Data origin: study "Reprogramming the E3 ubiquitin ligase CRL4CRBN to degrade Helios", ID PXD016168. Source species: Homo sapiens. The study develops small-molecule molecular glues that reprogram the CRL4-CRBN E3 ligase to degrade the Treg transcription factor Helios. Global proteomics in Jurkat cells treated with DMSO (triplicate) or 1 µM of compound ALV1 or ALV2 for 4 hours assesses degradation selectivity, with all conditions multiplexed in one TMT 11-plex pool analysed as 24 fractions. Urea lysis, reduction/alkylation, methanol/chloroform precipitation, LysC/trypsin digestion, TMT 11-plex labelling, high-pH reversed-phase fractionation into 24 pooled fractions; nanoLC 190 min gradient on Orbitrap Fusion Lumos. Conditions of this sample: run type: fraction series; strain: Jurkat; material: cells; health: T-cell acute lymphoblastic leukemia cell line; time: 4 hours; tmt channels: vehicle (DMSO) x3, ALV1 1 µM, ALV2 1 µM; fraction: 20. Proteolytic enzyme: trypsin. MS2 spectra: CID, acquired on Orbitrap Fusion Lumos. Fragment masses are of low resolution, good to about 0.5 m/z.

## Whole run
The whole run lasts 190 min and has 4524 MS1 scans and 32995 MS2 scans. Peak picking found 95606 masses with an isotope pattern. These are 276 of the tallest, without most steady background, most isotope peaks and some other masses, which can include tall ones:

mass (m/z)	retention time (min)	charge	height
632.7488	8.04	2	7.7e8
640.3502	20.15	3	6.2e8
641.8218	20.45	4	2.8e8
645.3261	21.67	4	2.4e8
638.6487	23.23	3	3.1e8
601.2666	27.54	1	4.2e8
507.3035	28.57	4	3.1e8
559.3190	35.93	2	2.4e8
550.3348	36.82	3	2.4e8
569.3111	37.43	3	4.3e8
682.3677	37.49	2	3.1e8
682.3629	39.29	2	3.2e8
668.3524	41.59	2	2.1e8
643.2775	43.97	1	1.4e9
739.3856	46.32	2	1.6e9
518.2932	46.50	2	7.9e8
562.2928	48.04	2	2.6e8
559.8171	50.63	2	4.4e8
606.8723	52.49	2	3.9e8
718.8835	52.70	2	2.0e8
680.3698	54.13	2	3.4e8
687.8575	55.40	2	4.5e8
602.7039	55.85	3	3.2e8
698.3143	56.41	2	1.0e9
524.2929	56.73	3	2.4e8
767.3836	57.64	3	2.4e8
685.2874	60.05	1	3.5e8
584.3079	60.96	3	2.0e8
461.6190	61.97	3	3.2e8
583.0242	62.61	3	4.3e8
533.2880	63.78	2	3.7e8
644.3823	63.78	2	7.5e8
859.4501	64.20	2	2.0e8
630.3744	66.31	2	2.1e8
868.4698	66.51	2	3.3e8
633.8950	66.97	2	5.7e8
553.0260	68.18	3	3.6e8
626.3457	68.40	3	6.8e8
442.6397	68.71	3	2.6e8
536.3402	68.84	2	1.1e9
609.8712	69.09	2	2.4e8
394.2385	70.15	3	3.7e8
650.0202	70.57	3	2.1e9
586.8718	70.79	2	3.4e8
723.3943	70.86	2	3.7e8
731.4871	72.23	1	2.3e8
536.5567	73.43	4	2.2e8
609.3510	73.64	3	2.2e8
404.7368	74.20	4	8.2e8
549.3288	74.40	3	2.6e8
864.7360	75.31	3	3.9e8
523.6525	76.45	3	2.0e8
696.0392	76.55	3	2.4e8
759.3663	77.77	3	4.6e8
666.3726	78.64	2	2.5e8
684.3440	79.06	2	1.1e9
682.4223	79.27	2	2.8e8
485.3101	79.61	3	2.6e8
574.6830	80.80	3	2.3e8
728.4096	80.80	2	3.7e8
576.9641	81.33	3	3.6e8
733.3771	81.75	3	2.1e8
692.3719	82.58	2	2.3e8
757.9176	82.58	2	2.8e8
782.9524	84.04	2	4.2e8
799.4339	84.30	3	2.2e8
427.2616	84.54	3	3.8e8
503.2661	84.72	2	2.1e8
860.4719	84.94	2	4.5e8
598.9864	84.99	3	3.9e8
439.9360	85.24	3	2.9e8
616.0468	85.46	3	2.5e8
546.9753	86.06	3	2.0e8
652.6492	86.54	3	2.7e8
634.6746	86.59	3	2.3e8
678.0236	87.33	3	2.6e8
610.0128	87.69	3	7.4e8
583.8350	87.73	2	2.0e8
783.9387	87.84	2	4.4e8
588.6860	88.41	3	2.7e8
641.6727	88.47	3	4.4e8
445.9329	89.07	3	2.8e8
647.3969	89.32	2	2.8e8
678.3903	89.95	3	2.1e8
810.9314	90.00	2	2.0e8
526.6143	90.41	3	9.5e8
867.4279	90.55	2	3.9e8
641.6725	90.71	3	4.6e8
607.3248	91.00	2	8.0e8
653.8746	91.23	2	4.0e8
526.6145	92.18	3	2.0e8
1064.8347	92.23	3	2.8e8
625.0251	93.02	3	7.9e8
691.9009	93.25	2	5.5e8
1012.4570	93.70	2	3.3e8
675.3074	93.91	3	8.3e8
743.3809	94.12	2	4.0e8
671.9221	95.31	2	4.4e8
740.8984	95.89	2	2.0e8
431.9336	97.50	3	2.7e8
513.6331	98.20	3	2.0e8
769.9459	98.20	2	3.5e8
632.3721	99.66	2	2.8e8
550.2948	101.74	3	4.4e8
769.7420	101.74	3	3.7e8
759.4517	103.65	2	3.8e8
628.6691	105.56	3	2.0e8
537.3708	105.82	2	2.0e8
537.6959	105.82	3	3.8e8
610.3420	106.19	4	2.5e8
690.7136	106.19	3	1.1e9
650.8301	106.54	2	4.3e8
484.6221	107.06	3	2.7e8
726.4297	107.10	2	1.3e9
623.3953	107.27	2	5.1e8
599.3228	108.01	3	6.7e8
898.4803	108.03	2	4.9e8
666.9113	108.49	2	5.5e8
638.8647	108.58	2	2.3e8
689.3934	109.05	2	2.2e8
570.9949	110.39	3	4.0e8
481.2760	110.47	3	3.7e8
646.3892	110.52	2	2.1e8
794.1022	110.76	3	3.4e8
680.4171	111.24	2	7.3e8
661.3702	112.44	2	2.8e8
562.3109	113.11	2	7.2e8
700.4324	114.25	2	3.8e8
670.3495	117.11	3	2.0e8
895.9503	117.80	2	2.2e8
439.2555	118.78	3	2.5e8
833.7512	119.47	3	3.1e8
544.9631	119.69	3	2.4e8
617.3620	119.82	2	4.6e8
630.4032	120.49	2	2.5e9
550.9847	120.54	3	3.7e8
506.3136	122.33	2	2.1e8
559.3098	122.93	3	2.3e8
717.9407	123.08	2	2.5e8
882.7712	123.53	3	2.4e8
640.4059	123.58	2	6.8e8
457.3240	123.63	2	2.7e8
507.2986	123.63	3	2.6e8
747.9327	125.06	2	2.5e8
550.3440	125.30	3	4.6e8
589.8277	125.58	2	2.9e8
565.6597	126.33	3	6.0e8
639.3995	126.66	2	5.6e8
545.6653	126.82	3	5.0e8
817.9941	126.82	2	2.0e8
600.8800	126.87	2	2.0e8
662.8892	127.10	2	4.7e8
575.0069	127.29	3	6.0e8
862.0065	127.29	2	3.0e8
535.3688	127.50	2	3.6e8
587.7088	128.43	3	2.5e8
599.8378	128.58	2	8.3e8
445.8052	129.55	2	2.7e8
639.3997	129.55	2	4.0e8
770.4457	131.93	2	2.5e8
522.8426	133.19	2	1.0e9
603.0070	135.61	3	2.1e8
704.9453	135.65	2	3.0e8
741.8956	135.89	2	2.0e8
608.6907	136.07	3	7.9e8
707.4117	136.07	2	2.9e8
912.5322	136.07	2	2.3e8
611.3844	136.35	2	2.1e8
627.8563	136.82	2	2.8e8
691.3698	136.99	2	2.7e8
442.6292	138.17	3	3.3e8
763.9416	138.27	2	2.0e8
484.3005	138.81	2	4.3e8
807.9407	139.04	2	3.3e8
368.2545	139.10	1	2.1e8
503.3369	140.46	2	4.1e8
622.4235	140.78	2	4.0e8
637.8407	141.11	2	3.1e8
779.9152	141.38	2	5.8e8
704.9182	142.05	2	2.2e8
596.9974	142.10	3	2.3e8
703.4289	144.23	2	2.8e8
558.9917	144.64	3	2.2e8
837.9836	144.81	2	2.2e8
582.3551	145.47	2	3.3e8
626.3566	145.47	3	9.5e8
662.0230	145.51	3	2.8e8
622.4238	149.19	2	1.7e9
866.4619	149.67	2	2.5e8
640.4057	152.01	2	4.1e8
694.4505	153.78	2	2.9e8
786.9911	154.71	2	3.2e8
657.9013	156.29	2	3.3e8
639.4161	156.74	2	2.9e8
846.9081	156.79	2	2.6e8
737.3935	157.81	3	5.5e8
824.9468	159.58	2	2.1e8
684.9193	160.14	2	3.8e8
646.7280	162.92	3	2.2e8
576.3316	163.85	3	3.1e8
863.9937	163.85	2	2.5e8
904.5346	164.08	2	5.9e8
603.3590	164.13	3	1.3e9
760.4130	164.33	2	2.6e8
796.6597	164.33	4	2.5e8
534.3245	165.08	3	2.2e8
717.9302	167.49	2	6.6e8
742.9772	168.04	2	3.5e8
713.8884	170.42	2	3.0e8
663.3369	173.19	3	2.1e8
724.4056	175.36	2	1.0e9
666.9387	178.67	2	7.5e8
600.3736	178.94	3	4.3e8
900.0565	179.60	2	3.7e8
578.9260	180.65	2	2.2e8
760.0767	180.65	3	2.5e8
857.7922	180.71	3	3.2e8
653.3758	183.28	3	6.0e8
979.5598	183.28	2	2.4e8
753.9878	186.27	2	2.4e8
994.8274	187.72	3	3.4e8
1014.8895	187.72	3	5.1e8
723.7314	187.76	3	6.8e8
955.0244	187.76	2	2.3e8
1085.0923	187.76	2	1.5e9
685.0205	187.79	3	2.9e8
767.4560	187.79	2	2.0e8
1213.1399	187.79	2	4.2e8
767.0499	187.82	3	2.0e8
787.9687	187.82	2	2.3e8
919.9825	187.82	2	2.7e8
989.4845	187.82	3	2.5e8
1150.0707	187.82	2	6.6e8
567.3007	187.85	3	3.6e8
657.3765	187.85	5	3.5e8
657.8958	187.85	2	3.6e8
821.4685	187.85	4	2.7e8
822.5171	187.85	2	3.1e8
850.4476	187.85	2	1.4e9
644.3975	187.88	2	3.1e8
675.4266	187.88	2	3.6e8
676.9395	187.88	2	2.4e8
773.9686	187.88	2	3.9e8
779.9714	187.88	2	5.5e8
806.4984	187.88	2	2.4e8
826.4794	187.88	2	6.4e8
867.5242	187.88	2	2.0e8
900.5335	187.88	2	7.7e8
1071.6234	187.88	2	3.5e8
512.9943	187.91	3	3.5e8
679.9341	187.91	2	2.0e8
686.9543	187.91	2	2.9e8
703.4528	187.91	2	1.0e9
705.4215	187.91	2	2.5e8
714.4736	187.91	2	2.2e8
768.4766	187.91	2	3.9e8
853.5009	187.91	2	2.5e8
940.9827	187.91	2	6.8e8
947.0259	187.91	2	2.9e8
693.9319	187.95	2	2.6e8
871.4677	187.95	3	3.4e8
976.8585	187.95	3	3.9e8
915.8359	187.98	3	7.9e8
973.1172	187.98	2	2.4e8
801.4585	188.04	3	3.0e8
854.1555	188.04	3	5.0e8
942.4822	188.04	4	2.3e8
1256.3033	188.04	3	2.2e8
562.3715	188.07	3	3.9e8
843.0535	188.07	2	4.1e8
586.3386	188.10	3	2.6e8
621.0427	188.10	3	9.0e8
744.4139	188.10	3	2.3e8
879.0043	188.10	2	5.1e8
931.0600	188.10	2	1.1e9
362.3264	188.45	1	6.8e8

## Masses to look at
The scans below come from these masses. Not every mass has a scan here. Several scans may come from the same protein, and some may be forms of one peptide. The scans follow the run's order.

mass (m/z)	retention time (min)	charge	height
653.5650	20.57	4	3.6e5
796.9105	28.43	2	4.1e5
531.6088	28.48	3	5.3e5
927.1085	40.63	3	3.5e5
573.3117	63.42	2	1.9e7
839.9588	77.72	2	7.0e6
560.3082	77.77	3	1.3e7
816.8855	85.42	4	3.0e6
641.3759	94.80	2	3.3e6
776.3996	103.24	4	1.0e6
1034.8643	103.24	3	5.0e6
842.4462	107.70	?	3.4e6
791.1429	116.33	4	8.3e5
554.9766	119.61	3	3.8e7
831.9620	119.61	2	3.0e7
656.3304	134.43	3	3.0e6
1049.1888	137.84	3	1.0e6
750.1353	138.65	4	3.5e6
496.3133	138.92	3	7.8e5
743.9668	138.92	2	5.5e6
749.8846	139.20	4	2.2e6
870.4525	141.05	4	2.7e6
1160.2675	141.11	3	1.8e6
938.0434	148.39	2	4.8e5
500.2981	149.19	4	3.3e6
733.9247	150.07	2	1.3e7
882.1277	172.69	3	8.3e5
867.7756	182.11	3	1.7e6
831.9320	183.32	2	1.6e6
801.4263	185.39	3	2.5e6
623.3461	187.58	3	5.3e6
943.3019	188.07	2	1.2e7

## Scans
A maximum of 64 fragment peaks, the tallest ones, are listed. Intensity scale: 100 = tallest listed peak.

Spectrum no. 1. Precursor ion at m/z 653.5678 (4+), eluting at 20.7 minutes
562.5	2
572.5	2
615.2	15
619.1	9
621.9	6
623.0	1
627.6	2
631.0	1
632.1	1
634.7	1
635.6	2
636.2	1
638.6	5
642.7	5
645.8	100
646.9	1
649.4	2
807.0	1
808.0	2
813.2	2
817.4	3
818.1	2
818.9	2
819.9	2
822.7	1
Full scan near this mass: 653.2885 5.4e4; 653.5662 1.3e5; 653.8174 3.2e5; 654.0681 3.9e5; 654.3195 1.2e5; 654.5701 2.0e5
Best hit: none found

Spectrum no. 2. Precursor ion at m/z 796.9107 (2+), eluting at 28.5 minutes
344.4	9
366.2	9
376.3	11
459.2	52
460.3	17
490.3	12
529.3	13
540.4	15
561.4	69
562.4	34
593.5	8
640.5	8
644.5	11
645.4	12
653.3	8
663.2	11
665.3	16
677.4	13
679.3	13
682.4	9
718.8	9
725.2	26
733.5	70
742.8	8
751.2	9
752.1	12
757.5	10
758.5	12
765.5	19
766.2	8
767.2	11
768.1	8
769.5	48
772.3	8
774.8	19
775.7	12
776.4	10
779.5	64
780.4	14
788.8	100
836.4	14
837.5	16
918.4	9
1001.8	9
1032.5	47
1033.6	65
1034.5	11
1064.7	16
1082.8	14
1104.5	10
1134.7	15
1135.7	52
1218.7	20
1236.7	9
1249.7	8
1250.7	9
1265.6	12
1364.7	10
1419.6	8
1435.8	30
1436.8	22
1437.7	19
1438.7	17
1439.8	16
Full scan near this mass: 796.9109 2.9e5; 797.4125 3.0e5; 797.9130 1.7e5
Best hit: [TMT6plex]-NDANLC[Carbamidomethyl]DANK[TMT6plex], 99%
Source protein: Sentrin-specific protease 7 (SENP7, Q9BQF6)
Peak annotations: 788.8 = parent-NH3^2+, 561.4 = y(3), 459.2 = b(2), 1032.5 = b(7), 562.4 = y(3) iso1, 460.3 = b(2) iso1, 1134.7 = y(8), 836.4 = y(5), 490.3 = y(2), 376.3 = y(1), 644.5 = b(4), 757.5 = b(5), 344.4 = b(1), 1249.7 = y(9)

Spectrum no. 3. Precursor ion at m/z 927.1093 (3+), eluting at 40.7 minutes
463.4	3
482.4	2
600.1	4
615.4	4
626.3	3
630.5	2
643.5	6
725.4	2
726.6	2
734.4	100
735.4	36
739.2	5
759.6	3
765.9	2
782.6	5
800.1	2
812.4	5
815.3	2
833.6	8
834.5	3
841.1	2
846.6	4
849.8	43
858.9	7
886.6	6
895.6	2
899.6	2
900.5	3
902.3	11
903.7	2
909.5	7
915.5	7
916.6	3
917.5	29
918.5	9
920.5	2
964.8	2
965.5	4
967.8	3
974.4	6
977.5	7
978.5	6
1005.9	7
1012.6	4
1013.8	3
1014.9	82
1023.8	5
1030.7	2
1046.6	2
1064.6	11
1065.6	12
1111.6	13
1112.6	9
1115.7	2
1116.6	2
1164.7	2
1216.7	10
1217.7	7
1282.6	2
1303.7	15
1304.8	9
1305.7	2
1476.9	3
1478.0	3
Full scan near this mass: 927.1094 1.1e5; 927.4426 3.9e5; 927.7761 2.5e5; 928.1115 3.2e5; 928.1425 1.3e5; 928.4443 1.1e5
Best hit: [TMT6plex]-SPSEESAPTTSPESVSGSVPSSGSSGR, 99%
Source protein: UV excision repair protein RAD23 homolog A (RAD23A, P54725)
Peak annotations: 734.4 = y(8), 1014.9 = b(19)-H2O^2+, 849.8 = b(15)-H2O^2+, 735.4 = y(8) iso1, 917.5 = b(7), 1303.7 = b(11), 1064.6 = y(12), 902.3 = b(16)^2+, 1216.7 = b(10), 918.5 = b(7) iso1, 1304.8 = b(11) iso1, 833.6 = y(9), 1217.7 = b(10) iso1, 977.5 = y(11), 978.5 = y(11) iso1, 782.6 = y(17)^2+, 846.6 = b(6), 834.5 = y(9) iso1, 1478.0 = y(16) iso1, 759.6 = b(5), 1476.9 = y(16), 463.4 = y(5), 1046.6 = y(12)-H2O, 920.5 = y(10), 630.5 = b(4), 1115.7 = b(9)

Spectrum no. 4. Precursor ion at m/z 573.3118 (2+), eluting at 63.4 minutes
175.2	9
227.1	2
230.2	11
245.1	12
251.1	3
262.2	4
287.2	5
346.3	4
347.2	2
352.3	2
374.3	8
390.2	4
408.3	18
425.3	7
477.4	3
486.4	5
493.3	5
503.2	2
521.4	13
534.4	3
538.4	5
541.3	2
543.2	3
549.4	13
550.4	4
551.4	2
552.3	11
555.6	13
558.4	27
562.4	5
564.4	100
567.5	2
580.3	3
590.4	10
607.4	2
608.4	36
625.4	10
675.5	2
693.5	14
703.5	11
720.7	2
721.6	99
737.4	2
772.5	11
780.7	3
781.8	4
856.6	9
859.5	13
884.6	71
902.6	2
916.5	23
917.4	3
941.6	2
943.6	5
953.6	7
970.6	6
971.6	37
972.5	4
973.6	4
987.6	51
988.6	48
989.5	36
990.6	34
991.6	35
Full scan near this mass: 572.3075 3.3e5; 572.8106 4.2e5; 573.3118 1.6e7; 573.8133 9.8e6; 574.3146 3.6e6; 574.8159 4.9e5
Best hit: [TMT6plex]-GSFSLYSR, 99%
Source protein: Transcription factor 12 (TCF12, Q99081)
Peak annotations: 564.4 = parent-H2O^2+, 721.6 = b(5), 884.6 = b(6), 971.6 = b(7), 608.4 = b(4), 408.3 = y(3)-NH3, 693.5 = a(5), 859.5 = y(7), 521.4 = b(3), 245.1 = y(2)-NH3, 703.5 = b(5)-H2O, 772.5 = y(6), 625.4 = y(5), 590.4 = b(4)-H2O, 175.2 = y(1), 856.6 = a(6), 374.3 = b(2), 953.6 = b(7)-H2O, 425.3 = y(3), 538.4 = y(4), 287.2 = b(1), 943.6 = a(7), 493.3 = a(3), 346.3 = a(2), 972.5 = b(7) iso1, 262.2 = y(2), 607.4 = y(5)-H2O

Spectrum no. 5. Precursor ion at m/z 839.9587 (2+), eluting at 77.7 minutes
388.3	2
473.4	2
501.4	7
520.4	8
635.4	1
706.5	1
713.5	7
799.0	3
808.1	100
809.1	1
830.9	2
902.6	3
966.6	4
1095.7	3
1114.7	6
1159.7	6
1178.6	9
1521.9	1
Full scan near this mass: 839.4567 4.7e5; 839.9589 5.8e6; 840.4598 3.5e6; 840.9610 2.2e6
Best hit: [TMT6plex]-GTIPDM[Oxidation]IADSGK[TMT6plex], 99%
Source protein: NEDD8-activating enzyme E1 regulatory subunit (NAE1, Q13564)
Peak annotations: 1178.6 = y(9), 520.4 = y(3), 713.5 = b(5), 501.4 = b(3), 1159.7 = b(9), 966.6 = y(7), 830.9 = parent-H2O^2+, 473.4 = a(3), 388.3 = b(2), 706.5 = y(5), 635.4 = y(4)

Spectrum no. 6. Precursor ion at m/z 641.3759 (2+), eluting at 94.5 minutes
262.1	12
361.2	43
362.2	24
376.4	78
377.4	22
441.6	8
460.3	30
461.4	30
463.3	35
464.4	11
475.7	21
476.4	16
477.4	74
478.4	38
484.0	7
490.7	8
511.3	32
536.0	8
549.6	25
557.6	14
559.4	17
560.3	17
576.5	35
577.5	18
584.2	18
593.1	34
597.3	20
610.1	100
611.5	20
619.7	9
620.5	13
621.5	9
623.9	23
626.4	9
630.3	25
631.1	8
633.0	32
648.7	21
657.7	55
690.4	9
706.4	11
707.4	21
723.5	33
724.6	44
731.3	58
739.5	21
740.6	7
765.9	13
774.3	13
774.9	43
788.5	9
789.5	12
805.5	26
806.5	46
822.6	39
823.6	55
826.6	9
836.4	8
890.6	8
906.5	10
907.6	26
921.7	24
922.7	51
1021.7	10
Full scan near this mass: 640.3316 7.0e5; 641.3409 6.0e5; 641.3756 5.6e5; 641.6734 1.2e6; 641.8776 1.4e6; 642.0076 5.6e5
Best hit: NFVVVM[Oxidation]VTK[TMT6plex], 99%
Source protein: UV excision repair protein RAD23 homolog A (RAD23A, P54725) (or a close relative)
Peak annotations: 376.4 = y(1), 477.4 = y(2), 361.2 = b(3), 822.6 = y(5), 576.5 = y(3), 723.5 = y(4), 461.4 = y(6)^2+, 460.3 = b(4), 805.5 = b(7), 921.7 = y(6), 377.4 = y(1) iso1, 559.4 = b(5), 262.1 = b(2), 706.4 = b(6), 906.5 = b(8), 788.5 = b(7)-NH3

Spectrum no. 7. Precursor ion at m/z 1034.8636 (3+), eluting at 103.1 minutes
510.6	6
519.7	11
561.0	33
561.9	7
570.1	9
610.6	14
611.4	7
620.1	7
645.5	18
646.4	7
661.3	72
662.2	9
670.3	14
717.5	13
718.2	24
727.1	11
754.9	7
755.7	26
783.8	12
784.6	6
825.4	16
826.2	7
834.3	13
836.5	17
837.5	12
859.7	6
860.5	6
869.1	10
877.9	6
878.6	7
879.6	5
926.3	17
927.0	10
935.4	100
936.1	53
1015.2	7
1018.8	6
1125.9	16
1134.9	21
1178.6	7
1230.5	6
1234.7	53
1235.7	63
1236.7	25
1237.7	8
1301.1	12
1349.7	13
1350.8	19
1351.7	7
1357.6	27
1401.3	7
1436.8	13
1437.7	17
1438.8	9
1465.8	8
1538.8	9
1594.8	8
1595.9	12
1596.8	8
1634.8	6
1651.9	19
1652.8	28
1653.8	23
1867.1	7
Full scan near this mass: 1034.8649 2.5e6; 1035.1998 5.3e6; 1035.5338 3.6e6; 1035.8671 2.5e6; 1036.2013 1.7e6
Best hit: [TMT6plex]-SQSLPHSATVTLGGTSDPSTLSSSALSER, 99%
Source protein: TBC1 domain family member 22A (TBC1D22A, Q8WUA7)
Peak annotations: 935.4 = b(17)^2+, 1234.7 = y(12), 561.0 = b(9)-H2O^2+, 1651.9 = y(17), 645.5 = b(4), 926.3 = b(17)-H2O^2+, 836.5 = y(8), 834.3 = b(15)^2+, 1436.8 = y(14), 1349.7 = y(13), 837.5 = y(8) iso1, 783.8 = b(14)^2+, 519.7 = b(8)^2+, 570.1 = b(9)^2+, 1594.8 = y(16), 754.9 = b(13)^2+, 646.4 = b(4) iso1, 1634.8 = y(17)-NH3, 877.9 = b(16)^2+, 879.6 = b(6)

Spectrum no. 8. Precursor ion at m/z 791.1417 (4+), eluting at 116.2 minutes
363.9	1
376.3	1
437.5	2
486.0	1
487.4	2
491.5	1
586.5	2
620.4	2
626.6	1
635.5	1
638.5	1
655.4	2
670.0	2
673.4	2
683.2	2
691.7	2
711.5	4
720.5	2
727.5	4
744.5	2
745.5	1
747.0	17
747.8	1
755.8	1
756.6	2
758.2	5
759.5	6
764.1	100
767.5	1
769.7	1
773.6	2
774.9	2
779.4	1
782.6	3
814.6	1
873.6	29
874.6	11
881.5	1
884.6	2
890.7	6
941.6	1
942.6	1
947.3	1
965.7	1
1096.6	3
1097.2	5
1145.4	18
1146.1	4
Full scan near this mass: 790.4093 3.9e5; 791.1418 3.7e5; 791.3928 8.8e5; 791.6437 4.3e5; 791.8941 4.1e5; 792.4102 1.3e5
Best hit: [TMT6plex]-VSAVSAEPPTTLPGTHPGLSETTNPM[Oxidation]GHM, 65%; [TMT6plex]-VSAVSAEPPTTLPGTHPGLSETTNPMGHM[Oxidation], 25%
The doubt is over which residue is modified.
Source protein: Transcription factor 12 (TCF12, Q99081)
Peak annotations, assuming the first: 764.1 = y(22)^3+, 873.6 = b(7), 1145.4 = y(22)^2+, 874.6 = b(7) iso1, 890.7 = y(17)^2+, 1096.6 = y(21)^2+, 744.5 = b(6), 586.5 = b(4), 745.5 = b(6) iso1

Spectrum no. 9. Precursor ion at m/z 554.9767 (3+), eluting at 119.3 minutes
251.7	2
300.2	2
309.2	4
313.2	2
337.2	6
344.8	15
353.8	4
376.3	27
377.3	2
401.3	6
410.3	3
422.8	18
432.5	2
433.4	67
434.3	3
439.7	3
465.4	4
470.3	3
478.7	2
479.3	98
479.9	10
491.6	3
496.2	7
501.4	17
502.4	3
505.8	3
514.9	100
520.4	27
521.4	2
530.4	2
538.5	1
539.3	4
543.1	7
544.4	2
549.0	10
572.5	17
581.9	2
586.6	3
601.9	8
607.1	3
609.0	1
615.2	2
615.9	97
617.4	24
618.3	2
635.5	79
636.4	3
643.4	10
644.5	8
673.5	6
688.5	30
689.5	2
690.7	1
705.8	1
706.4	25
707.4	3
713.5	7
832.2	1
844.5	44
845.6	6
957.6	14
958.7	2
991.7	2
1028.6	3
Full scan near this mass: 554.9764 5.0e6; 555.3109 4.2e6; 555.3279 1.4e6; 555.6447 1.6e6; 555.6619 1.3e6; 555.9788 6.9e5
Relative to scan 5, the neutral mass is about 15.99 Da lighter. The peaks in common include scan 5's b(3), b(5), y(3), y(4) and y(5).
Best hit: [TMT6plex]-GTIPDMIADSGK[TMT6plex], 99%
Source protein: NEDD8-activating enzyme E1 regulatory subunit (NAE1, Q13564)
Peak annotations: 514.9 = b(8)^2+, 479.3 = b(7)^2+, 615.9 = b(10)^2+, 635.5 = y(4), 433.4 = y(2), 844.5 = b(6), 688.5 = y(5)-H2O or y(11)^2+, 376.3 = y(1), 520.4 = y(3), 706.4 = y(5), 617.4 = y(4)-H2O, 422.8 = b(6)^2+, 501.4 = b(3), 572.5 = b(9)^2+, 957.6 = b(7), 549.0 = parent-H2O^3+, 713.5 = b(5), 845.6 = b(6) iso1, 353.8 = y(5)^2+, 434.3 = y(2) iso1, 410.3 = y(6)^2+, 636.4 = y(4) iso1, 1028.6 = b(8), 470.3 = b(7)-H2O^2+, 707.4 = y(5) iso1, 521.4 = y(3) iso1, 618.3 = y(4)-H2O iso1, 377.3 = y(1) iso1, 958.7 = b(7) iso1

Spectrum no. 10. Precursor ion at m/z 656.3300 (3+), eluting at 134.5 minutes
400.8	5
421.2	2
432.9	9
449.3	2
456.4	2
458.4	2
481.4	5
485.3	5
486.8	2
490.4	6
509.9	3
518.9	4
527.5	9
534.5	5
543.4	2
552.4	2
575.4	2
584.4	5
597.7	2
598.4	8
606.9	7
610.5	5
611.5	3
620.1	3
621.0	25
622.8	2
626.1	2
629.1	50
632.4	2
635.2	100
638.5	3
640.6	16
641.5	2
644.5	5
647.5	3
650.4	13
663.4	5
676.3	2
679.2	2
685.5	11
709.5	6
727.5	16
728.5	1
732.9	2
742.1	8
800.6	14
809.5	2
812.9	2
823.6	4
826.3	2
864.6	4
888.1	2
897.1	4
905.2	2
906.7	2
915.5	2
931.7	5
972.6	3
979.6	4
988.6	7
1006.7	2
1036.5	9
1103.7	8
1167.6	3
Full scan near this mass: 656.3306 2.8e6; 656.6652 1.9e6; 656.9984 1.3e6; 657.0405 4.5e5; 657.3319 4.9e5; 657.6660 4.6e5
Best hit: [TMT6plex]-ILALC[Carbamidomethyl]MGN[Deamidated]HELYM[Oxidation]R, 99%
Source protein: Moesin (MSN, P26038) (or a close relative)
Peak annotations: 621.0 = b(9)^2+, 640.6 = b(4), 727.5 = y(5), 800.6 = b(5), 650.4 = parent-H2O^3+, 685.5 = b(10)^2+, 527.5 = b(3), 1036.5 = y(8), 432.9 = y(6)^2+, 598.4 = y(4), 742.1 = b(11)^2+, 1103.7 = b(8), 988.6 = b(7), 709.5 = y(5)-H2O, 490.4 = y(7)^2+, 584.4 = y(9)^2+, 931.7 = b(6), 485.3 = y(3), 897.1 = b(13)^2+, 823.6 = b(12)^2+, 518.9 = y(8)^2+, 864.6 = y(6), 979.6 = y(7), 1167.6 = y(9), 641.5 = b(4) iso1, 552.4 = b(8)^2+, 456.4 = b(2), 728.5 = y(5) iso1

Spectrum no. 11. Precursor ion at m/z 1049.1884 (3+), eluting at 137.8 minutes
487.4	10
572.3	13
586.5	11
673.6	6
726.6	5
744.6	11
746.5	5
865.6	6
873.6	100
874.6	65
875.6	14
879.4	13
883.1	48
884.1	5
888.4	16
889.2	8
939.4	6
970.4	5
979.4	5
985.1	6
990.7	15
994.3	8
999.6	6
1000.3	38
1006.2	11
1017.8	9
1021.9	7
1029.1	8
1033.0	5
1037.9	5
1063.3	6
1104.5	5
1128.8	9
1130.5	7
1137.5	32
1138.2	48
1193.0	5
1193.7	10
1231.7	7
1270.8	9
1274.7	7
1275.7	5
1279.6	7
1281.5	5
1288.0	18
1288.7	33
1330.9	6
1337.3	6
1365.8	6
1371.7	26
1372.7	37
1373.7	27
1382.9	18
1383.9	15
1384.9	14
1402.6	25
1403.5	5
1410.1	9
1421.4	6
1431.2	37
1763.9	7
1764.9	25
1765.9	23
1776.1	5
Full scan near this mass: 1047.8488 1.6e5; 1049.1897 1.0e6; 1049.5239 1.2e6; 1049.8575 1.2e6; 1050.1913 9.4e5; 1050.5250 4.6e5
Best hit: [TMT6plex]-VSAVSAEPPTTLPGTHPGLSETTNPMGHM, 99%
Source protein: Transcription factor 12 (TCF12, Q99081)
Peak annotations: 873.6 = b(7), 874.6 = b(7) iso1, 1137.5 = y(22)^2+, 1371.7 = y(13), 1382.9 = b(12), 1288.0 = b(24)^2+, 888.4 = y(8), 1383.9 = b(12) iso1, 572.3 = y(5), 879.4 = b(16)-H2O^2+, 586.5 = b(4), 744.6 = b(6), 487.4 = b(3), 889.2 = y(8) iso1, 1763.9 = y(17), 1274.7 = y(12), 1021.9 = b(19)^2+, 673.6 = b(5), 1421.4 = b(27)-H2O^2+, 1104.5 = y(10), 726.6 = b(6)-H2O, 1275.7 = y(12) iso1

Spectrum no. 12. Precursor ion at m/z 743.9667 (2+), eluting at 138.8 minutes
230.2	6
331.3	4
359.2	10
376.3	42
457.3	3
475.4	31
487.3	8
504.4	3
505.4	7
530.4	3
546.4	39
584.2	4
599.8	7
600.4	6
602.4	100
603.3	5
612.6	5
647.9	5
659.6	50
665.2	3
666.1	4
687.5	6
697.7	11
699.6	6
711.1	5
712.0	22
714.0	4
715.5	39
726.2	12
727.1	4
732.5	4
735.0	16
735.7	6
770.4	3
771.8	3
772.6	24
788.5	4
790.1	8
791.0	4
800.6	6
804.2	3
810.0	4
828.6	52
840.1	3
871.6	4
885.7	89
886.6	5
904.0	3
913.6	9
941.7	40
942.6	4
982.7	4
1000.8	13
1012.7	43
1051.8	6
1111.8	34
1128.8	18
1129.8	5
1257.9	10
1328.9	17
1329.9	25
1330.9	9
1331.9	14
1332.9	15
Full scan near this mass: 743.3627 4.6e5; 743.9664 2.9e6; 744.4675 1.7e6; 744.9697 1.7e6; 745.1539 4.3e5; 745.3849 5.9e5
Best hit: [TMT6plex]-EQDLILAVK[TMT6plex], 99%
Source protein: Caskin-2 (CASKIN2, Q8WXE0)
Peak annotations: 602.4 = b(3), 885.7 = y(6), 828.6 = b(5), 659.6 = y(4), 1012.7 = b(7), 376.3 = y(1), 941.7 = b(6), 715.5 = b(4), 546.4 = y(3), 1111.8 = b(8), 475.4 = y(2), 772.6 = y(5), 1128.8 = y(8), 735.0 = parent-H2O^2+, 1000.8 = y(7), 359.2 = b(1), 913.6 = a(6), 487.3 = b(2), 800.6 = a(5), 687.5 = a(4), 1129.8 = y(8) iso1, 603.3 = b(3) iso1, 886.6 = y(6) iso1, 942.6 = b(6) iso1, 331.3 = a(1), 982.7 = y(7)-H2O

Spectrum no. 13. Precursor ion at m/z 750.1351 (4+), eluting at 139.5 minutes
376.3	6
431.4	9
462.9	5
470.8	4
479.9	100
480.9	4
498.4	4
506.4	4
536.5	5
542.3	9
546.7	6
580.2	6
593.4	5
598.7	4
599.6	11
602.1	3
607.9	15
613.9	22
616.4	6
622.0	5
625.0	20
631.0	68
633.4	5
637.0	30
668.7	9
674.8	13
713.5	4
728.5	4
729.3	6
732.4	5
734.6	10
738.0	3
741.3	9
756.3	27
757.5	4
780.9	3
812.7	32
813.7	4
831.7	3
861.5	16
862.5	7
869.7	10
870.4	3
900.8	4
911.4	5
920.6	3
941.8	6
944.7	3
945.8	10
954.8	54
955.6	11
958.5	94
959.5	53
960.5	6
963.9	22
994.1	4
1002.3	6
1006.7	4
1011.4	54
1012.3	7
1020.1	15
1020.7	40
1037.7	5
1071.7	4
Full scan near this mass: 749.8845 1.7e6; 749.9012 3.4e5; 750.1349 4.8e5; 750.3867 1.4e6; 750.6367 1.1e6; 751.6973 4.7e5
Best hit: [TMT6plex]-LSYPPHSVSPTDINTSLPPMSSFHR picked at isotope +1, 90%; [TMT6plex]-LSYPPHSVSPTDIN[Deamidated]TSLPPMSSFHR, 5%
A deamidated peptide is hard to tell from a heavier isotope of the unmodified one.
Source protein: Transcription factor 12 (TCF12, Q99081)
Peak annotations, assuming the first: 479.9 = y(8)^2+, 958.5 = y(8), 954.8 = b(16)-H2O^2+, 1011.4 = b(7) or b(17)-H2O^2+, 959.5 = y(8) iso1, 812.7 = b(13)^2+, 756.3 = b(12)^2+, 963.9 = b(16)^2+, 861.5 = y(7), 1020.1 = b(17)^2+, 599.6 = b(9)^2+, 869.7 = b(14)^2+, 431.4 = y(7)^2+, 862.5 = y(7) iso1, 616.4 = y(5)-NH3, 593.4 = b(3), 633.4 = y(5), 1071.7 = y(9)

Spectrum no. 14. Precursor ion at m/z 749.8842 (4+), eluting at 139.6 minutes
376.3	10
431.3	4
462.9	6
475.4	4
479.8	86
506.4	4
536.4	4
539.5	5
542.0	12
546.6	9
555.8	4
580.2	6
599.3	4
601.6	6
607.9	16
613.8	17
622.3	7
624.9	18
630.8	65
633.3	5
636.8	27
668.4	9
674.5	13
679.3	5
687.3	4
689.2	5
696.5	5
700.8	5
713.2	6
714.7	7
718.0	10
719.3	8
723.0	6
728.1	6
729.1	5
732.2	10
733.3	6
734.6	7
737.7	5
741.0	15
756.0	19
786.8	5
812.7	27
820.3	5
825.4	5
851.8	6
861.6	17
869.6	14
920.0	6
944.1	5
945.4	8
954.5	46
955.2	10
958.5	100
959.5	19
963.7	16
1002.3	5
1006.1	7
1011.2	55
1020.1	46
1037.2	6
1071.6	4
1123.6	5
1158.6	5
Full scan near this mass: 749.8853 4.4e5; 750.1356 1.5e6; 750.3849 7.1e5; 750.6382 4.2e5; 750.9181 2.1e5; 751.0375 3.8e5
Best hit: [TMT6plex]-LSYPPHSVSPTDINTSLPPMSSFHR, 99%
Source protein: Transcription factor 12 (TCF12, Q99081)
Peak annotations: 958.5 = y(8), 479.8 = y(8)^2+, 630.8 = y(11)^2+, 1011.2 = b(17)-H2O^2+, 1020.1 = b(17)^2+, 954.5 = b(16)-H2O^2+, 812.7 = b(13)^2+, 756.0 = b(12)^2+, 959.5 = y(8) iso1, 861.6 = y(7), 963.7 = b(16)^2+, 869.6 = b(14)^2+, 920.0 = b(15)^2+, 1037.2 = y(19)^2+, 633.3 = y(5), 1158.6 = y(10), 944.1 = y(17)^2+, 1071.6 = y(9)

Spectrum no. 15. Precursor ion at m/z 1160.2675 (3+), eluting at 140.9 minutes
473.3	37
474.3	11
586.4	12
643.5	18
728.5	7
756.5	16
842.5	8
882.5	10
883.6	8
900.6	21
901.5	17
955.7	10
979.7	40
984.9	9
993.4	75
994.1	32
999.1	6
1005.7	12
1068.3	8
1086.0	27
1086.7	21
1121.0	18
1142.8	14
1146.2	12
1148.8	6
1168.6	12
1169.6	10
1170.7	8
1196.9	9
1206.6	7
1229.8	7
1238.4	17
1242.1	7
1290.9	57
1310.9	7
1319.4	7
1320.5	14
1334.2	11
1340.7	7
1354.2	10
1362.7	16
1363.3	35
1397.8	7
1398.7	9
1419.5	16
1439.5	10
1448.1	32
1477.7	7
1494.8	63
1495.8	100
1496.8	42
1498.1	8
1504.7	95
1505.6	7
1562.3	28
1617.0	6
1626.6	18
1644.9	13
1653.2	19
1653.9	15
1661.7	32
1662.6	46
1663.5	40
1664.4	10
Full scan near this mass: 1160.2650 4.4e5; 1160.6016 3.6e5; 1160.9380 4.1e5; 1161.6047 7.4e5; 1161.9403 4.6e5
Best hit: [TMT6plex]-QDLGLGSPAQLSSSGK[TMT6plex]PGTAYYSFSATSSR, 99%
Source protein: Transcription factor 12 (TCF12, Q99081)
Peak annotations: 993.4 = b(16)^2+, 1494.8 = y(14), 979.7 = b(8)-H2O, 473.3 = b(2), 1086.0 = y(19)^2+, 900.6 = b(7), 1653.2 = b(29)^2+, 643.5 = b(4), 1121.0 = b(19)^2+, 756.5 = b(5), 1005.7 = y(9), 1168.6 = y(10), 586.4 = b(3), 474.3 = b(2) iso1, 1169.6 = y(10) iso1, 882.5 = b(7)-H2O, 1196.9 = b(10), 842.5 = y(8), 1319.4 = b(22)^2+, 728.5 = a(5), 1477.7 = y(14)-NH3, 1242.1 = y(22)^2+, 1206.6 = y(21)^2+, 1340.7 = y(12), 1397.8 = y(13)

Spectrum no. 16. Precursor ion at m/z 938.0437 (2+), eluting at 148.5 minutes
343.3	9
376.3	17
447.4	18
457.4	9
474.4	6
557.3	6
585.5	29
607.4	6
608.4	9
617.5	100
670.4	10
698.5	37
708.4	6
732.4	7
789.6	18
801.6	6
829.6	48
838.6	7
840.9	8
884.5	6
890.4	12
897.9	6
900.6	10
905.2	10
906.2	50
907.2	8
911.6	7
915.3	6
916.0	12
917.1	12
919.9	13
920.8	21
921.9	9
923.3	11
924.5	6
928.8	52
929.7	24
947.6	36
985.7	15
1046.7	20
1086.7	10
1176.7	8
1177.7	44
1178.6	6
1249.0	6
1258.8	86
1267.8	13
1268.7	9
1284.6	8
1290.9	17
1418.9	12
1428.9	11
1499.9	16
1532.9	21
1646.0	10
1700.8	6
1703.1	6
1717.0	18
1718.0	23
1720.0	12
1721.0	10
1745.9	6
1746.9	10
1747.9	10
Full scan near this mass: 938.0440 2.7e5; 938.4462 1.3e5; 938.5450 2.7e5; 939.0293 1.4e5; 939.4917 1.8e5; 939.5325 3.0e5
Best hit: [TMT6plex]-LNQIMVGTGN[Deamidated]GLAK[TMT6plex], 99%
Source protein: WD repeat-containing protein 70 (WDR70, Q9NW82)
Peak annotations: 617.5 = y(4), 1258.8 = b(10), 829.6 = b(5), 1177.7 = y(10), 698.5 = b(4), 947.6 = y(8), 585.5 = b(3), 1532.9 = y(13), 1046.7 = y(9), 447.4 = y(2), 789.6 = y(6), 1290.9 = y(11), 376.3 = y(1), 1499.9 = b(13), 985.7 = b(7), 1418.9 = y(12), 1428.9 = b(12), 1086.7 = b(8), 900.6 = a(6), 457.4 = b(2), 343.3 = b(1), 732.4 = y(5), 911.6 = b(6)-NH3, 1178.6 = y(10) iso1, 557.3 = a(3), 801.6 = a(5), 474.4 = y(8)^2+

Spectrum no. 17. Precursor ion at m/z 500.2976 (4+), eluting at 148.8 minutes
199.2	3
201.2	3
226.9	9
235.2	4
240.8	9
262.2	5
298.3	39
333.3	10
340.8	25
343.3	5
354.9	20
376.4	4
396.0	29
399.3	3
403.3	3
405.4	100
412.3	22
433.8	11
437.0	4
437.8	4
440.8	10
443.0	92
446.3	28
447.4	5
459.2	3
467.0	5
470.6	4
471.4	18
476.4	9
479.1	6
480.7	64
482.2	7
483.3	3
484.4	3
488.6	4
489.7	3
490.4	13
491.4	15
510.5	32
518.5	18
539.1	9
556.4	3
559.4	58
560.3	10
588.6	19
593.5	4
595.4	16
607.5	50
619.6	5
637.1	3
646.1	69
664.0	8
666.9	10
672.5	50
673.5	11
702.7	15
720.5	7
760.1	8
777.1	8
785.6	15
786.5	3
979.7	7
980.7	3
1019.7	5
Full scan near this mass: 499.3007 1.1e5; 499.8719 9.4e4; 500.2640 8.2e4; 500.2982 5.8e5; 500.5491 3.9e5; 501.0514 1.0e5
Best hit: [TMT6plex]-LHDIDGVPHLILIASR, 99%
Source protein: N-lysine methyltransferase KMT5A (KMT5A, Q9NQR1)
Peak annotations: 405.4 = b(9)^3+, 443.0 = b(10)^3+, 646.1 = y(12)^2+, 480.7 = b(11)^3+, 559.4 = y(5), 672.5 = y(6), 607.5 = b(9)^2+, 298.3 = b(3)^2+, 510.5 = y(9)^2+, 446.3 = y(4), 340.8 = y(9)^3+, 412.3 = b(5)^2+, 354.9 = b(4)^2+, 588.6 = y(11)^2+, 518.5 = b(12)^3+, 595.4 = b(3), 785.6 = y(7), 702.7 = y(13)^2+, 490.4 = b(7)^2+, 673.5 = y(6) iso1, 440.8 = b(6)^2+, 333.3 = y(3), 560.3 = y(5) iso1, 240.8 = b(2)^2+, 539.1 = b(8)^2+, 777.1 = b(12)^2+, 760.1 = y(14)^2+, 664.0 = b(10)^2+, 979.7 = b(7), 720.5 = b(11)^2+, 1019.7 = y(9), 343.3 = b(1), 262.2 = y(2), 447.4 = y(4) iso1, 980.7 = b(7) iso1, 786.5 = y(7) iso1

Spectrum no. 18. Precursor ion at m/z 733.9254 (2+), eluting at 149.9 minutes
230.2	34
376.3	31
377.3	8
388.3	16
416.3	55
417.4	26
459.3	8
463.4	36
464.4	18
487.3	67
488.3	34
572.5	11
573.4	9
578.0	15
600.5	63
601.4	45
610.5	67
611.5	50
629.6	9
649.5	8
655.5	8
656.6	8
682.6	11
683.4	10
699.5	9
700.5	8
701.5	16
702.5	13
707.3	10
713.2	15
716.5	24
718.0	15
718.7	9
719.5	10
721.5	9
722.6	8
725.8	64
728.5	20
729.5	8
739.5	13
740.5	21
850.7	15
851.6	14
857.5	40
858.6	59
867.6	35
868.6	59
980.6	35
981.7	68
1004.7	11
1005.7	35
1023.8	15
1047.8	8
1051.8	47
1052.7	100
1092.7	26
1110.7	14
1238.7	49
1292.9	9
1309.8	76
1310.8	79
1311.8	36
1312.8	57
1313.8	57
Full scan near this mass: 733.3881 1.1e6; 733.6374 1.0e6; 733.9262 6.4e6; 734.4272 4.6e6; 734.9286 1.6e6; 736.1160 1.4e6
Best hit: [TMT6plex]-WALQEFSK[TMT6plex], 99%
Source protein: HAUS augmin-like complex subunit 4 (HAUS4, Q9H6D7)
Peak annotations: 487.3 = b(2), 610.5 = y(3), 600.5 = b(3), 416.3 = b(1), 1051.8 = y(7), 857.5 = b(5), 463.4 = y(2), 867.6 = y(5), 980.6 = y(6), 376.3 = y(1), 728.5 = b(4), 388.3 = a(1), 739.5 = y(4), 1004.7 = b(6), 572.5 = a(3), 721.5 = y(4)-H2O, 729.5 = b(4) iso1, 377.3 = y(1) iso1, 459.3 = a(2)

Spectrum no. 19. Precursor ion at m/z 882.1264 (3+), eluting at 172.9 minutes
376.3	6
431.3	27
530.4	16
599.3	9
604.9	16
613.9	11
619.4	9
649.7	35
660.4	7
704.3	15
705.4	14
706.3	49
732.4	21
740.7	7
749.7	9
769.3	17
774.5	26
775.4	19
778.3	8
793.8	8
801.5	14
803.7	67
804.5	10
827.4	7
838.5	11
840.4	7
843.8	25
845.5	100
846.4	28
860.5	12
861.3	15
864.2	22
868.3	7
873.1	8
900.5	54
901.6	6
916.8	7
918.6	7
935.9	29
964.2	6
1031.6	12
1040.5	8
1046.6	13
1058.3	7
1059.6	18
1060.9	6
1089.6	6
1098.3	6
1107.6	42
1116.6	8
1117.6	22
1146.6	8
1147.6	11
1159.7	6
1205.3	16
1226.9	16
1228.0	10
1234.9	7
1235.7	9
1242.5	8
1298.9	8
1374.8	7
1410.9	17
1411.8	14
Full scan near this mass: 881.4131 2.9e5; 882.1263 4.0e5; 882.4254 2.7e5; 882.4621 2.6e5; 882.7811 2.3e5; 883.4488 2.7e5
Best hit: [TMT6plex]-NAPSPAATSSIAISGMIADEVQQR picked at isotope +1, 65%; [TMT6plex]-N[Deamidated]APSPAATSSIAISGMIADEVQQR, 25%
A deamidated peptide is hard to tell from a heavier isotope of the unmodified one.
Source protein: L-2-hydroxyglutarate dehydrogenase, mitochondrial (L2HGDH, Q9H9P8)
Peak annotations, assuming the first: 845.5 = y(7), 900.5 = b(17)^2+, 706.3 = b(13)^2+, 1107.6 = b(21)^2+, 649.7 = b(12)^2+, 935.9 = b(18)^2+, 846.4 = y(7) iso1, 431.3 = y(3), 774.5 = y(6), 843.8 = b(16)^2+, 1410.9 = b(13), 530.4 = y(4), 1411.8 = b(13) iso1, 613.9 = b(11)^2+, 838.5 = b(7), 749.7 = b(14)^2+, 599.3 = b(4), 778.3 = b(15)^2+, 1146.6 = y(10), 740.7 = b(14)-H2O^2+, 827.4 = y(7)-H2O, 1098.3 = b(21)-H2O^2+, 1089.6 = y(9)

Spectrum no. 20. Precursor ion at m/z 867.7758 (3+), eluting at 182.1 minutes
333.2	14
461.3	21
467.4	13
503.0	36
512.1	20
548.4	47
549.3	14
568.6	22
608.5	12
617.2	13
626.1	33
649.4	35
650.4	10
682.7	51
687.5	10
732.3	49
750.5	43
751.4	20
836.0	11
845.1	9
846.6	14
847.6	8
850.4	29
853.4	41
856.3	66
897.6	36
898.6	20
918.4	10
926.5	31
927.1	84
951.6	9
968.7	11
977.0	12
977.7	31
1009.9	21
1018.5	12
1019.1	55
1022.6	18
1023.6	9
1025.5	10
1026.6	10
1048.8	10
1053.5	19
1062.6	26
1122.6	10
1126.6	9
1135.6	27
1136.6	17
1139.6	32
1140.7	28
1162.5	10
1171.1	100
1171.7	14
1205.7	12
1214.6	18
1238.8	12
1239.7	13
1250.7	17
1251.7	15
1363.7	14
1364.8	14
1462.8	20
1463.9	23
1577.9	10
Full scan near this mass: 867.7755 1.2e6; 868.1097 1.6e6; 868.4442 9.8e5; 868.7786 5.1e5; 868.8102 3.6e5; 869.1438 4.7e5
Best hit: [TMT6plex]-NTYNQTALDIVNQFTTSQASR, 99%
Source protein: Caskin-2 (CASKIN2, Q8WXE0)
Peak annotations: 1171.1 = b(19)^2+, 682.7 = b(10)^2+, 732.3 = b(11)^2+, 548.4 = y(5), 750.5 = y(7), 853.4 = b(13)^2+, 897.6 = y(8), 649.4 = y(6), 626.1 = b(9)^2+, 1139.6 = y(10), 926.5 = b(14)^2+, 850.4 = b(5), 1140.7 = y(10) iso1, 1135.6 = b(8), 568.6 = b(8)^2+, 461.3 = y(4), 1462.8 = b(11), 751.4 = y(7) iso1, 898.6 = y(8) iso1, 1022.6 = b(7), 1250.7 = b(9), 1136.6 = b(8) iso1, 1251.7 = b(9) iso1, 1364.8 = b(10) iso1, 1363.7 = b(10), 333.2 = y(3), 549.3 = y(5) iso1, 1238.8 = y(11), 977.0 = b(15)^2+, 608.5 = b(3), 1025.5 = y(9), 650.4 = y(6) iso1, 1122.6 = y(10)-NH3, 1023.6 = b(7) iso1, 951.6 = b(6)

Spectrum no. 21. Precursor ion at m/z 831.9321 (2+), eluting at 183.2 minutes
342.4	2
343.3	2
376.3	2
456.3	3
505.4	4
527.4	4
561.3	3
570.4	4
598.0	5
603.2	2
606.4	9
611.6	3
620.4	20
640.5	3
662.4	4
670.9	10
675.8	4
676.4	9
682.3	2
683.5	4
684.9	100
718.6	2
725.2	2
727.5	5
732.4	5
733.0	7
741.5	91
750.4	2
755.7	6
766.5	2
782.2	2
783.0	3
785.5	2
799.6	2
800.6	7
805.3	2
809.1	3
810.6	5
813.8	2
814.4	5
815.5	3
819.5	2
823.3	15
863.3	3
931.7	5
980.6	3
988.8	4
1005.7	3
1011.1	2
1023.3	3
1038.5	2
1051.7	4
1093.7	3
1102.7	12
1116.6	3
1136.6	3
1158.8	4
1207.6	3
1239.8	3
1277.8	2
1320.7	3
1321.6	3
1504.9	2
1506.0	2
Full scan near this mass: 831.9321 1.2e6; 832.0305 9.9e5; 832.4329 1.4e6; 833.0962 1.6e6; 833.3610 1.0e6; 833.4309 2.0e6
Relative to scan 10, this peptide measures about 304.12 Da lighter. Shared peaks include scan 10's b(2), b(3), b(4), b(5), b(6) and b(7). Shifted by that mass: scan 10's y(8) to 732.4 (y(6) here).
Best hit: [TMT6plex]-ILALC[Carbamidomethyl]MGNHELY, 99%
Source protein: Moesin (MSN, P26038) (or a close relative)
Peak annotations: 684.9 = b(10)^2+, 741.5 = b(11)^2+, 620.4 = b(9)^2+, 823.3 = parent-H2O^2+, 1102.7 = b(8), 800.6 = b(5), 732.4 = y(6), 931.7 = b(6), 527.4 = b(3), 988.8 = b(7), 561.3 = y(4), 1239.8 = b(9), 456.3 = b(2), 1136.6 = y(9), 1321.6 = y(11) iso1, 640.5 = b(4), 1320.7 = y(11), 1207.6 = y(10), 343.3 = b(1)

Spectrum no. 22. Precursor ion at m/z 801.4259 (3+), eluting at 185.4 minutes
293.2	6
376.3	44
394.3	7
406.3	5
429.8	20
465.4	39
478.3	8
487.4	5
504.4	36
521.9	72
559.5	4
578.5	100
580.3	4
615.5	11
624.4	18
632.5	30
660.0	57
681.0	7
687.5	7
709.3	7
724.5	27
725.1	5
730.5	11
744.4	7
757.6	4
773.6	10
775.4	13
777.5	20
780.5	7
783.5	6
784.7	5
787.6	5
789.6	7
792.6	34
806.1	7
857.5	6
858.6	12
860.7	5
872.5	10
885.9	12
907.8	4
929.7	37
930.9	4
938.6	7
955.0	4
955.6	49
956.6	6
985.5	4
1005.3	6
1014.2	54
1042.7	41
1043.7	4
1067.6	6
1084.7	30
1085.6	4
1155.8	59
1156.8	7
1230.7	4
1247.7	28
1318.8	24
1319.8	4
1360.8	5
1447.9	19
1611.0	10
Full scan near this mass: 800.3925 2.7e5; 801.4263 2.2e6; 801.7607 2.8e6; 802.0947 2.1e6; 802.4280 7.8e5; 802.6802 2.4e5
Best hit: [TMT6plex]-LC[Carbamidomethyl]VQGAALLYEYC[Carbamidomethyl]QQK[TMT6plex], 99%
Source protein: L-2-hydroxyglutarate dehydrogenase, mitochondrial (L2HGDH, Q9H9P8)
Peak annotations: 578.5 = b(9)^2+, 521.9 = b(8)^2+, 1155.8 = b(9), 660.0 = b(10)^2+, 1014.2 = b(15)^2+, 955.6 = y(5), 376.3 = y(1), 1042.7 = b(8), 465.4 = b(7)^2+, 929.7 = b(7), 504.4 = y(2), 792.6 = y(4), 1084.7 = y(6), 632.5 = y(3), 1247.7 = y(7), 724.5 = b(11)^2+, 1318.8 = b(10), 429.8 = b(6)^2+, 1447.9 = b(11), 624.4 = y(7)^2+, 775.4 = y(4)-NH3, 858.6 = b(6), 885.9 = b(13)^2+, 615.5 = y(3)-NH3 or y(7)-H2O^2+, 730.5 = b(4), 1611.0 = b(12), 478.3 = y(5)^2+, 1156.8 = b(9) iso1, 806.1 = b(12)^2+, 938.6 = y(5)-NH3, 681.0 = y(8)^2+, 1067.6 = y(6)-NH3, 956.6 = y(5) iso1, 487.4 = y(2)-NH3, 787.6 = b(5), 1360.8 = y(8), 1043.7 = b(8) iso1, 930.9 = b(7) iso1, 1319.8 = b(10) iso1, 1230.7 = y(7)-NH3, 1085.6 = y(6) iso1

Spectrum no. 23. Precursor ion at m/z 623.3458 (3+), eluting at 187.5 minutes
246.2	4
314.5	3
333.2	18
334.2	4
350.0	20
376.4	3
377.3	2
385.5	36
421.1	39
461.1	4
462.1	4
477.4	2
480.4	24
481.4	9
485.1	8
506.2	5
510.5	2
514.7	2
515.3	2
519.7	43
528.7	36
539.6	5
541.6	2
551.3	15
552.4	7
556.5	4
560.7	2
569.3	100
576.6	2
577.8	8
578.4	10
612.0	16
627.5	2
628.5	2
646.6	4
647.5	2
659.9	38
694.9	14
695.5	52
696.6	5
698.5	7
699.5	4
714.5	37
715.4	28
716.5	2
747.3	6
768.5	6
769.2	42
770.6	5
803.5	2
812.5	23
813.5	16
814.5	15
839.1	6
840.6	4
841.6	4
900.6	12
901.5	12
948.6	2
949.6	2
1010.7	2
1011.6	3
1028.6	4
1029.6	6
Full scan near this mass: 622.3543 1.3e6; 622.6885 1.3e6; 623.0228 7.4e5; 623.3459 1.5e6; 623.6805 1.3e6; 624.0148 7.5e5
Best hit: [TMT6plex]-LAAAAAAAQSVYAFSAR, 99%
Source protein: Glutathione peroxidase 1 (GPX1, P07203)
Peak annotations: 519.7 = b(10)-H2O^2+, 421.1 = b(8)^2+, 714.5 = y(6), 385.5 = b(7)^2+, 528.7 = b(10)^2+, 480.4 = y(4), 350.0 = b(6)^2+, 333.2 = y(3), 551.3 = y(5), 694.9 = b(13)^2+, 900.6 = y(8), 481.4 = y(4) iso1, 577.8 = b(11)^2+, 698.5 = b(6), 552.4 = y(5) iso1, 768.5 = b(14)^2+, 246.2 = y(2), 840.6 = b(8), 556.5 = b(4), 699.5 = b(6) iso1, 1028.6 = y(9), 627.5 = b(5)

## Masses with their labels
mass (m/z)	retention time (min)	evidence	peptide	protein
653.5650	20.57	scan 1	not assigned	-
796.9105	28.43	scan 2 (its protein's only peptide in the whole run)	[TMT6plex]-NDANLC[Carbamidomethyl]DANK[TMT6plex]	SENP7 (rests on one peptide)
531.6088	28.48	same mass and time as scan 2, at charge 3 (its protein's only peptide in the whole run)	[TMT6plex]-NDANLC[Carbamidomethyl]DANK[TMT6plex]	SENP7 (rests on one peptide)
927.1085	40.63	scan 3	[TMT6plex]-SPSEESAPTTSPESVSGSVPSSGSSGR	RAD23A
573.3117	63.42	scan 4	[TMT6plex]-GSFSLYSR	TCF12
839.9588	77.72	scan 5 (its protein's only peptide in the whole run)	[TMT6plex]-GTIPDM[Oxidation]IADSGK[TMT6plex]	NAE1 (rests on one peptide)
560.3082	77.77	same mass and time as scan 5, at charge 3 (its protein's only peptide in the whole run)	[TMT6plex]-GTIPDM[Oxidation]IADSGK[TMT6plex]	NAE1 (rests on one peptide)
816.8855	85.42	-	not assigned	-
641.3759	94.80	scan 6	NFVVVM[Oxidation]VTK[TMT6plex]	RAD23A (or a close relative)
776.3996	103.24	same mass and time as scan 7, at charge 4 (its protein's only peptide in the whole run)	[TMT6plex]-SQSLPHSATVTLGGTSDPSTLSSSALSER	TBC1D22A (rests on one peptide)
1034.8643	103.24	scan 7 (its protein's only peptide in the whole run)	[TMT6plex]-SQSLPHSATVTLGGTSDPSTLSSSALSER	TBC1D22A (rests on one peptide)
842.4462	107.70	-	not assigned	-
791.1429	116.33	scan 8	[TMT6plex]-VSAVSAEPPTTLPGTHPGLSETTNPM[Oxidation]GHM (site uncertain)	TCF12
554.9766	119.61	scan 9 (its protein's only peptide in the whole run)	[TMT6plex]-GTIPDMIADSGK[TMT6plex]	NAE1 (rests on one peptide)
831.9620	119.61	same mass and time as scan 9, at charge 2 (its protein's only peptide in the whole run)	[TMT6plex]-GTIPDMIADSGK[TMT6plex]	NAE1 (rests on one peptide)
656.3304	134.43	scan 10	[TMT6plex]-ILALC[Carbamidomethyl]MGN[Deamidated]HELYM[Oxidation]R	MSN (or a close relative)
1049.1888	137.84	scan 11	[TMT6plex]-VSAVSAEPPTTLPGTHPGLSETTNPMGHM	TCF12
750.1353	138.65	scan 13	[TMT6plex]-LSYPPHSVSPTDINTSLPPMSSFHR picked at isotope +1	TCF12
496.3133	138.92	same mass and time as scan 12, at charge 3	[TMT6plex]-EQDLILAVK[TMT6plex]	CASKIN2
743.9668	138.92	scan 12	[TMT6plex]-EQDLILAVK[TMT6plex]	CASKIN2
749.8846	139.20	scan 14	[TMT6plex]-LSYPPHSVSPTDINTSLPPMSSFHR	TCF12
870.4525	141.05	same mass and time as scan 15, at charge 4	[TMT6plex]-QDLGLGSPAQLSSSGK[TMT6plex]PGTAYYSFSATSSR	TCF12
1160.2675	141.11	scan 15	[TMT6plex]-QDLGLGSPAQLSSSGK[TMT6plex]PGTAYYSFSATSSR	TCF12
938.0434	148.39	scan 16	[TMT6plex]-LNQIMVGTGN[Deamidated]GLAK[TMT6plex]	WDR70
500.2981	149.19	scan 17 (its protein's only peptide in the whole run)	[TMT6plex]-LHDIDGVPHLILIASR	KMT5A (rests on one peptide)
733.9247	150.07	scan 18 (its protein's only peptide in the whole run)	[TMT6plex]-WALQEFSK[TMT6plex]	HAUS4 (rests on one peptide)
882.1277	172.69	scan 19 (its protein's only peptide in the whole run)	[TMT6plex]-NAPSPAATSSIAISGMIADEVQQR picked at isotope +1 (uncertain)	L2HGDH (rests on one peptide)
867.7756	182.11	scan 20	[TMT6plex]-NTYNQTALDIVNQFTTSQASR	CASKIN2
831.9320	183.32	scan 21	[TMT6plex]-ILALC[Carbamidomethyl]MGNHELY	MSN (or a close relative)
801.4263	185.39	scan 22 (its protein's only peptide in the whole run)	[TMT6plex]-LC[Carbamidomethyl]VQGAALLYEYC[Carbamidomethyl]QQK[TMT6plex]	L2HGDH (rests on one peptide)
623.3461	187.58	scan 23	[TMT6plex]-LAAAAAAAQSVYAFSAR	GPX1
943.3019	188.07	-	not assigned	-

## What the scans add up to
- Scans 3 and 6: 2 peptides of UV excision repair protein RAD23 homolog A (RAD23A, P54725). These scans cover residues 70-78 and 123-149 of its 363 residues. 1 of the peptides could also come from a close relative.
- Scans 4, 8, 11, 13, 14 and 15: 4 peptides of Transcription factor 12 (TCF12, Q99081). These scans cover residues 115-122, 136-165, 275-299 and 654-682 of its 682 residues.
- Scans 10 and 21: 2 peptides of Moesin (MSN, P26038). These scans cover residues 280-293 of its 577 residues. Each could also come from a close relative.
- Scans 12 and 20: 2 peptides of Caskin-2 (CASKIN2, Q8WXE0). These scans cover residues 4-12 and 251-271 of its 1202 residues.
- Scans 19 and 22: 2 peptides of L-2-hydroxyglutarate dehydrogenase, mitochondrial (L2HGDH, Q9H9P8). These scans cover residues 112-127 and 437-460 of its 463 residues.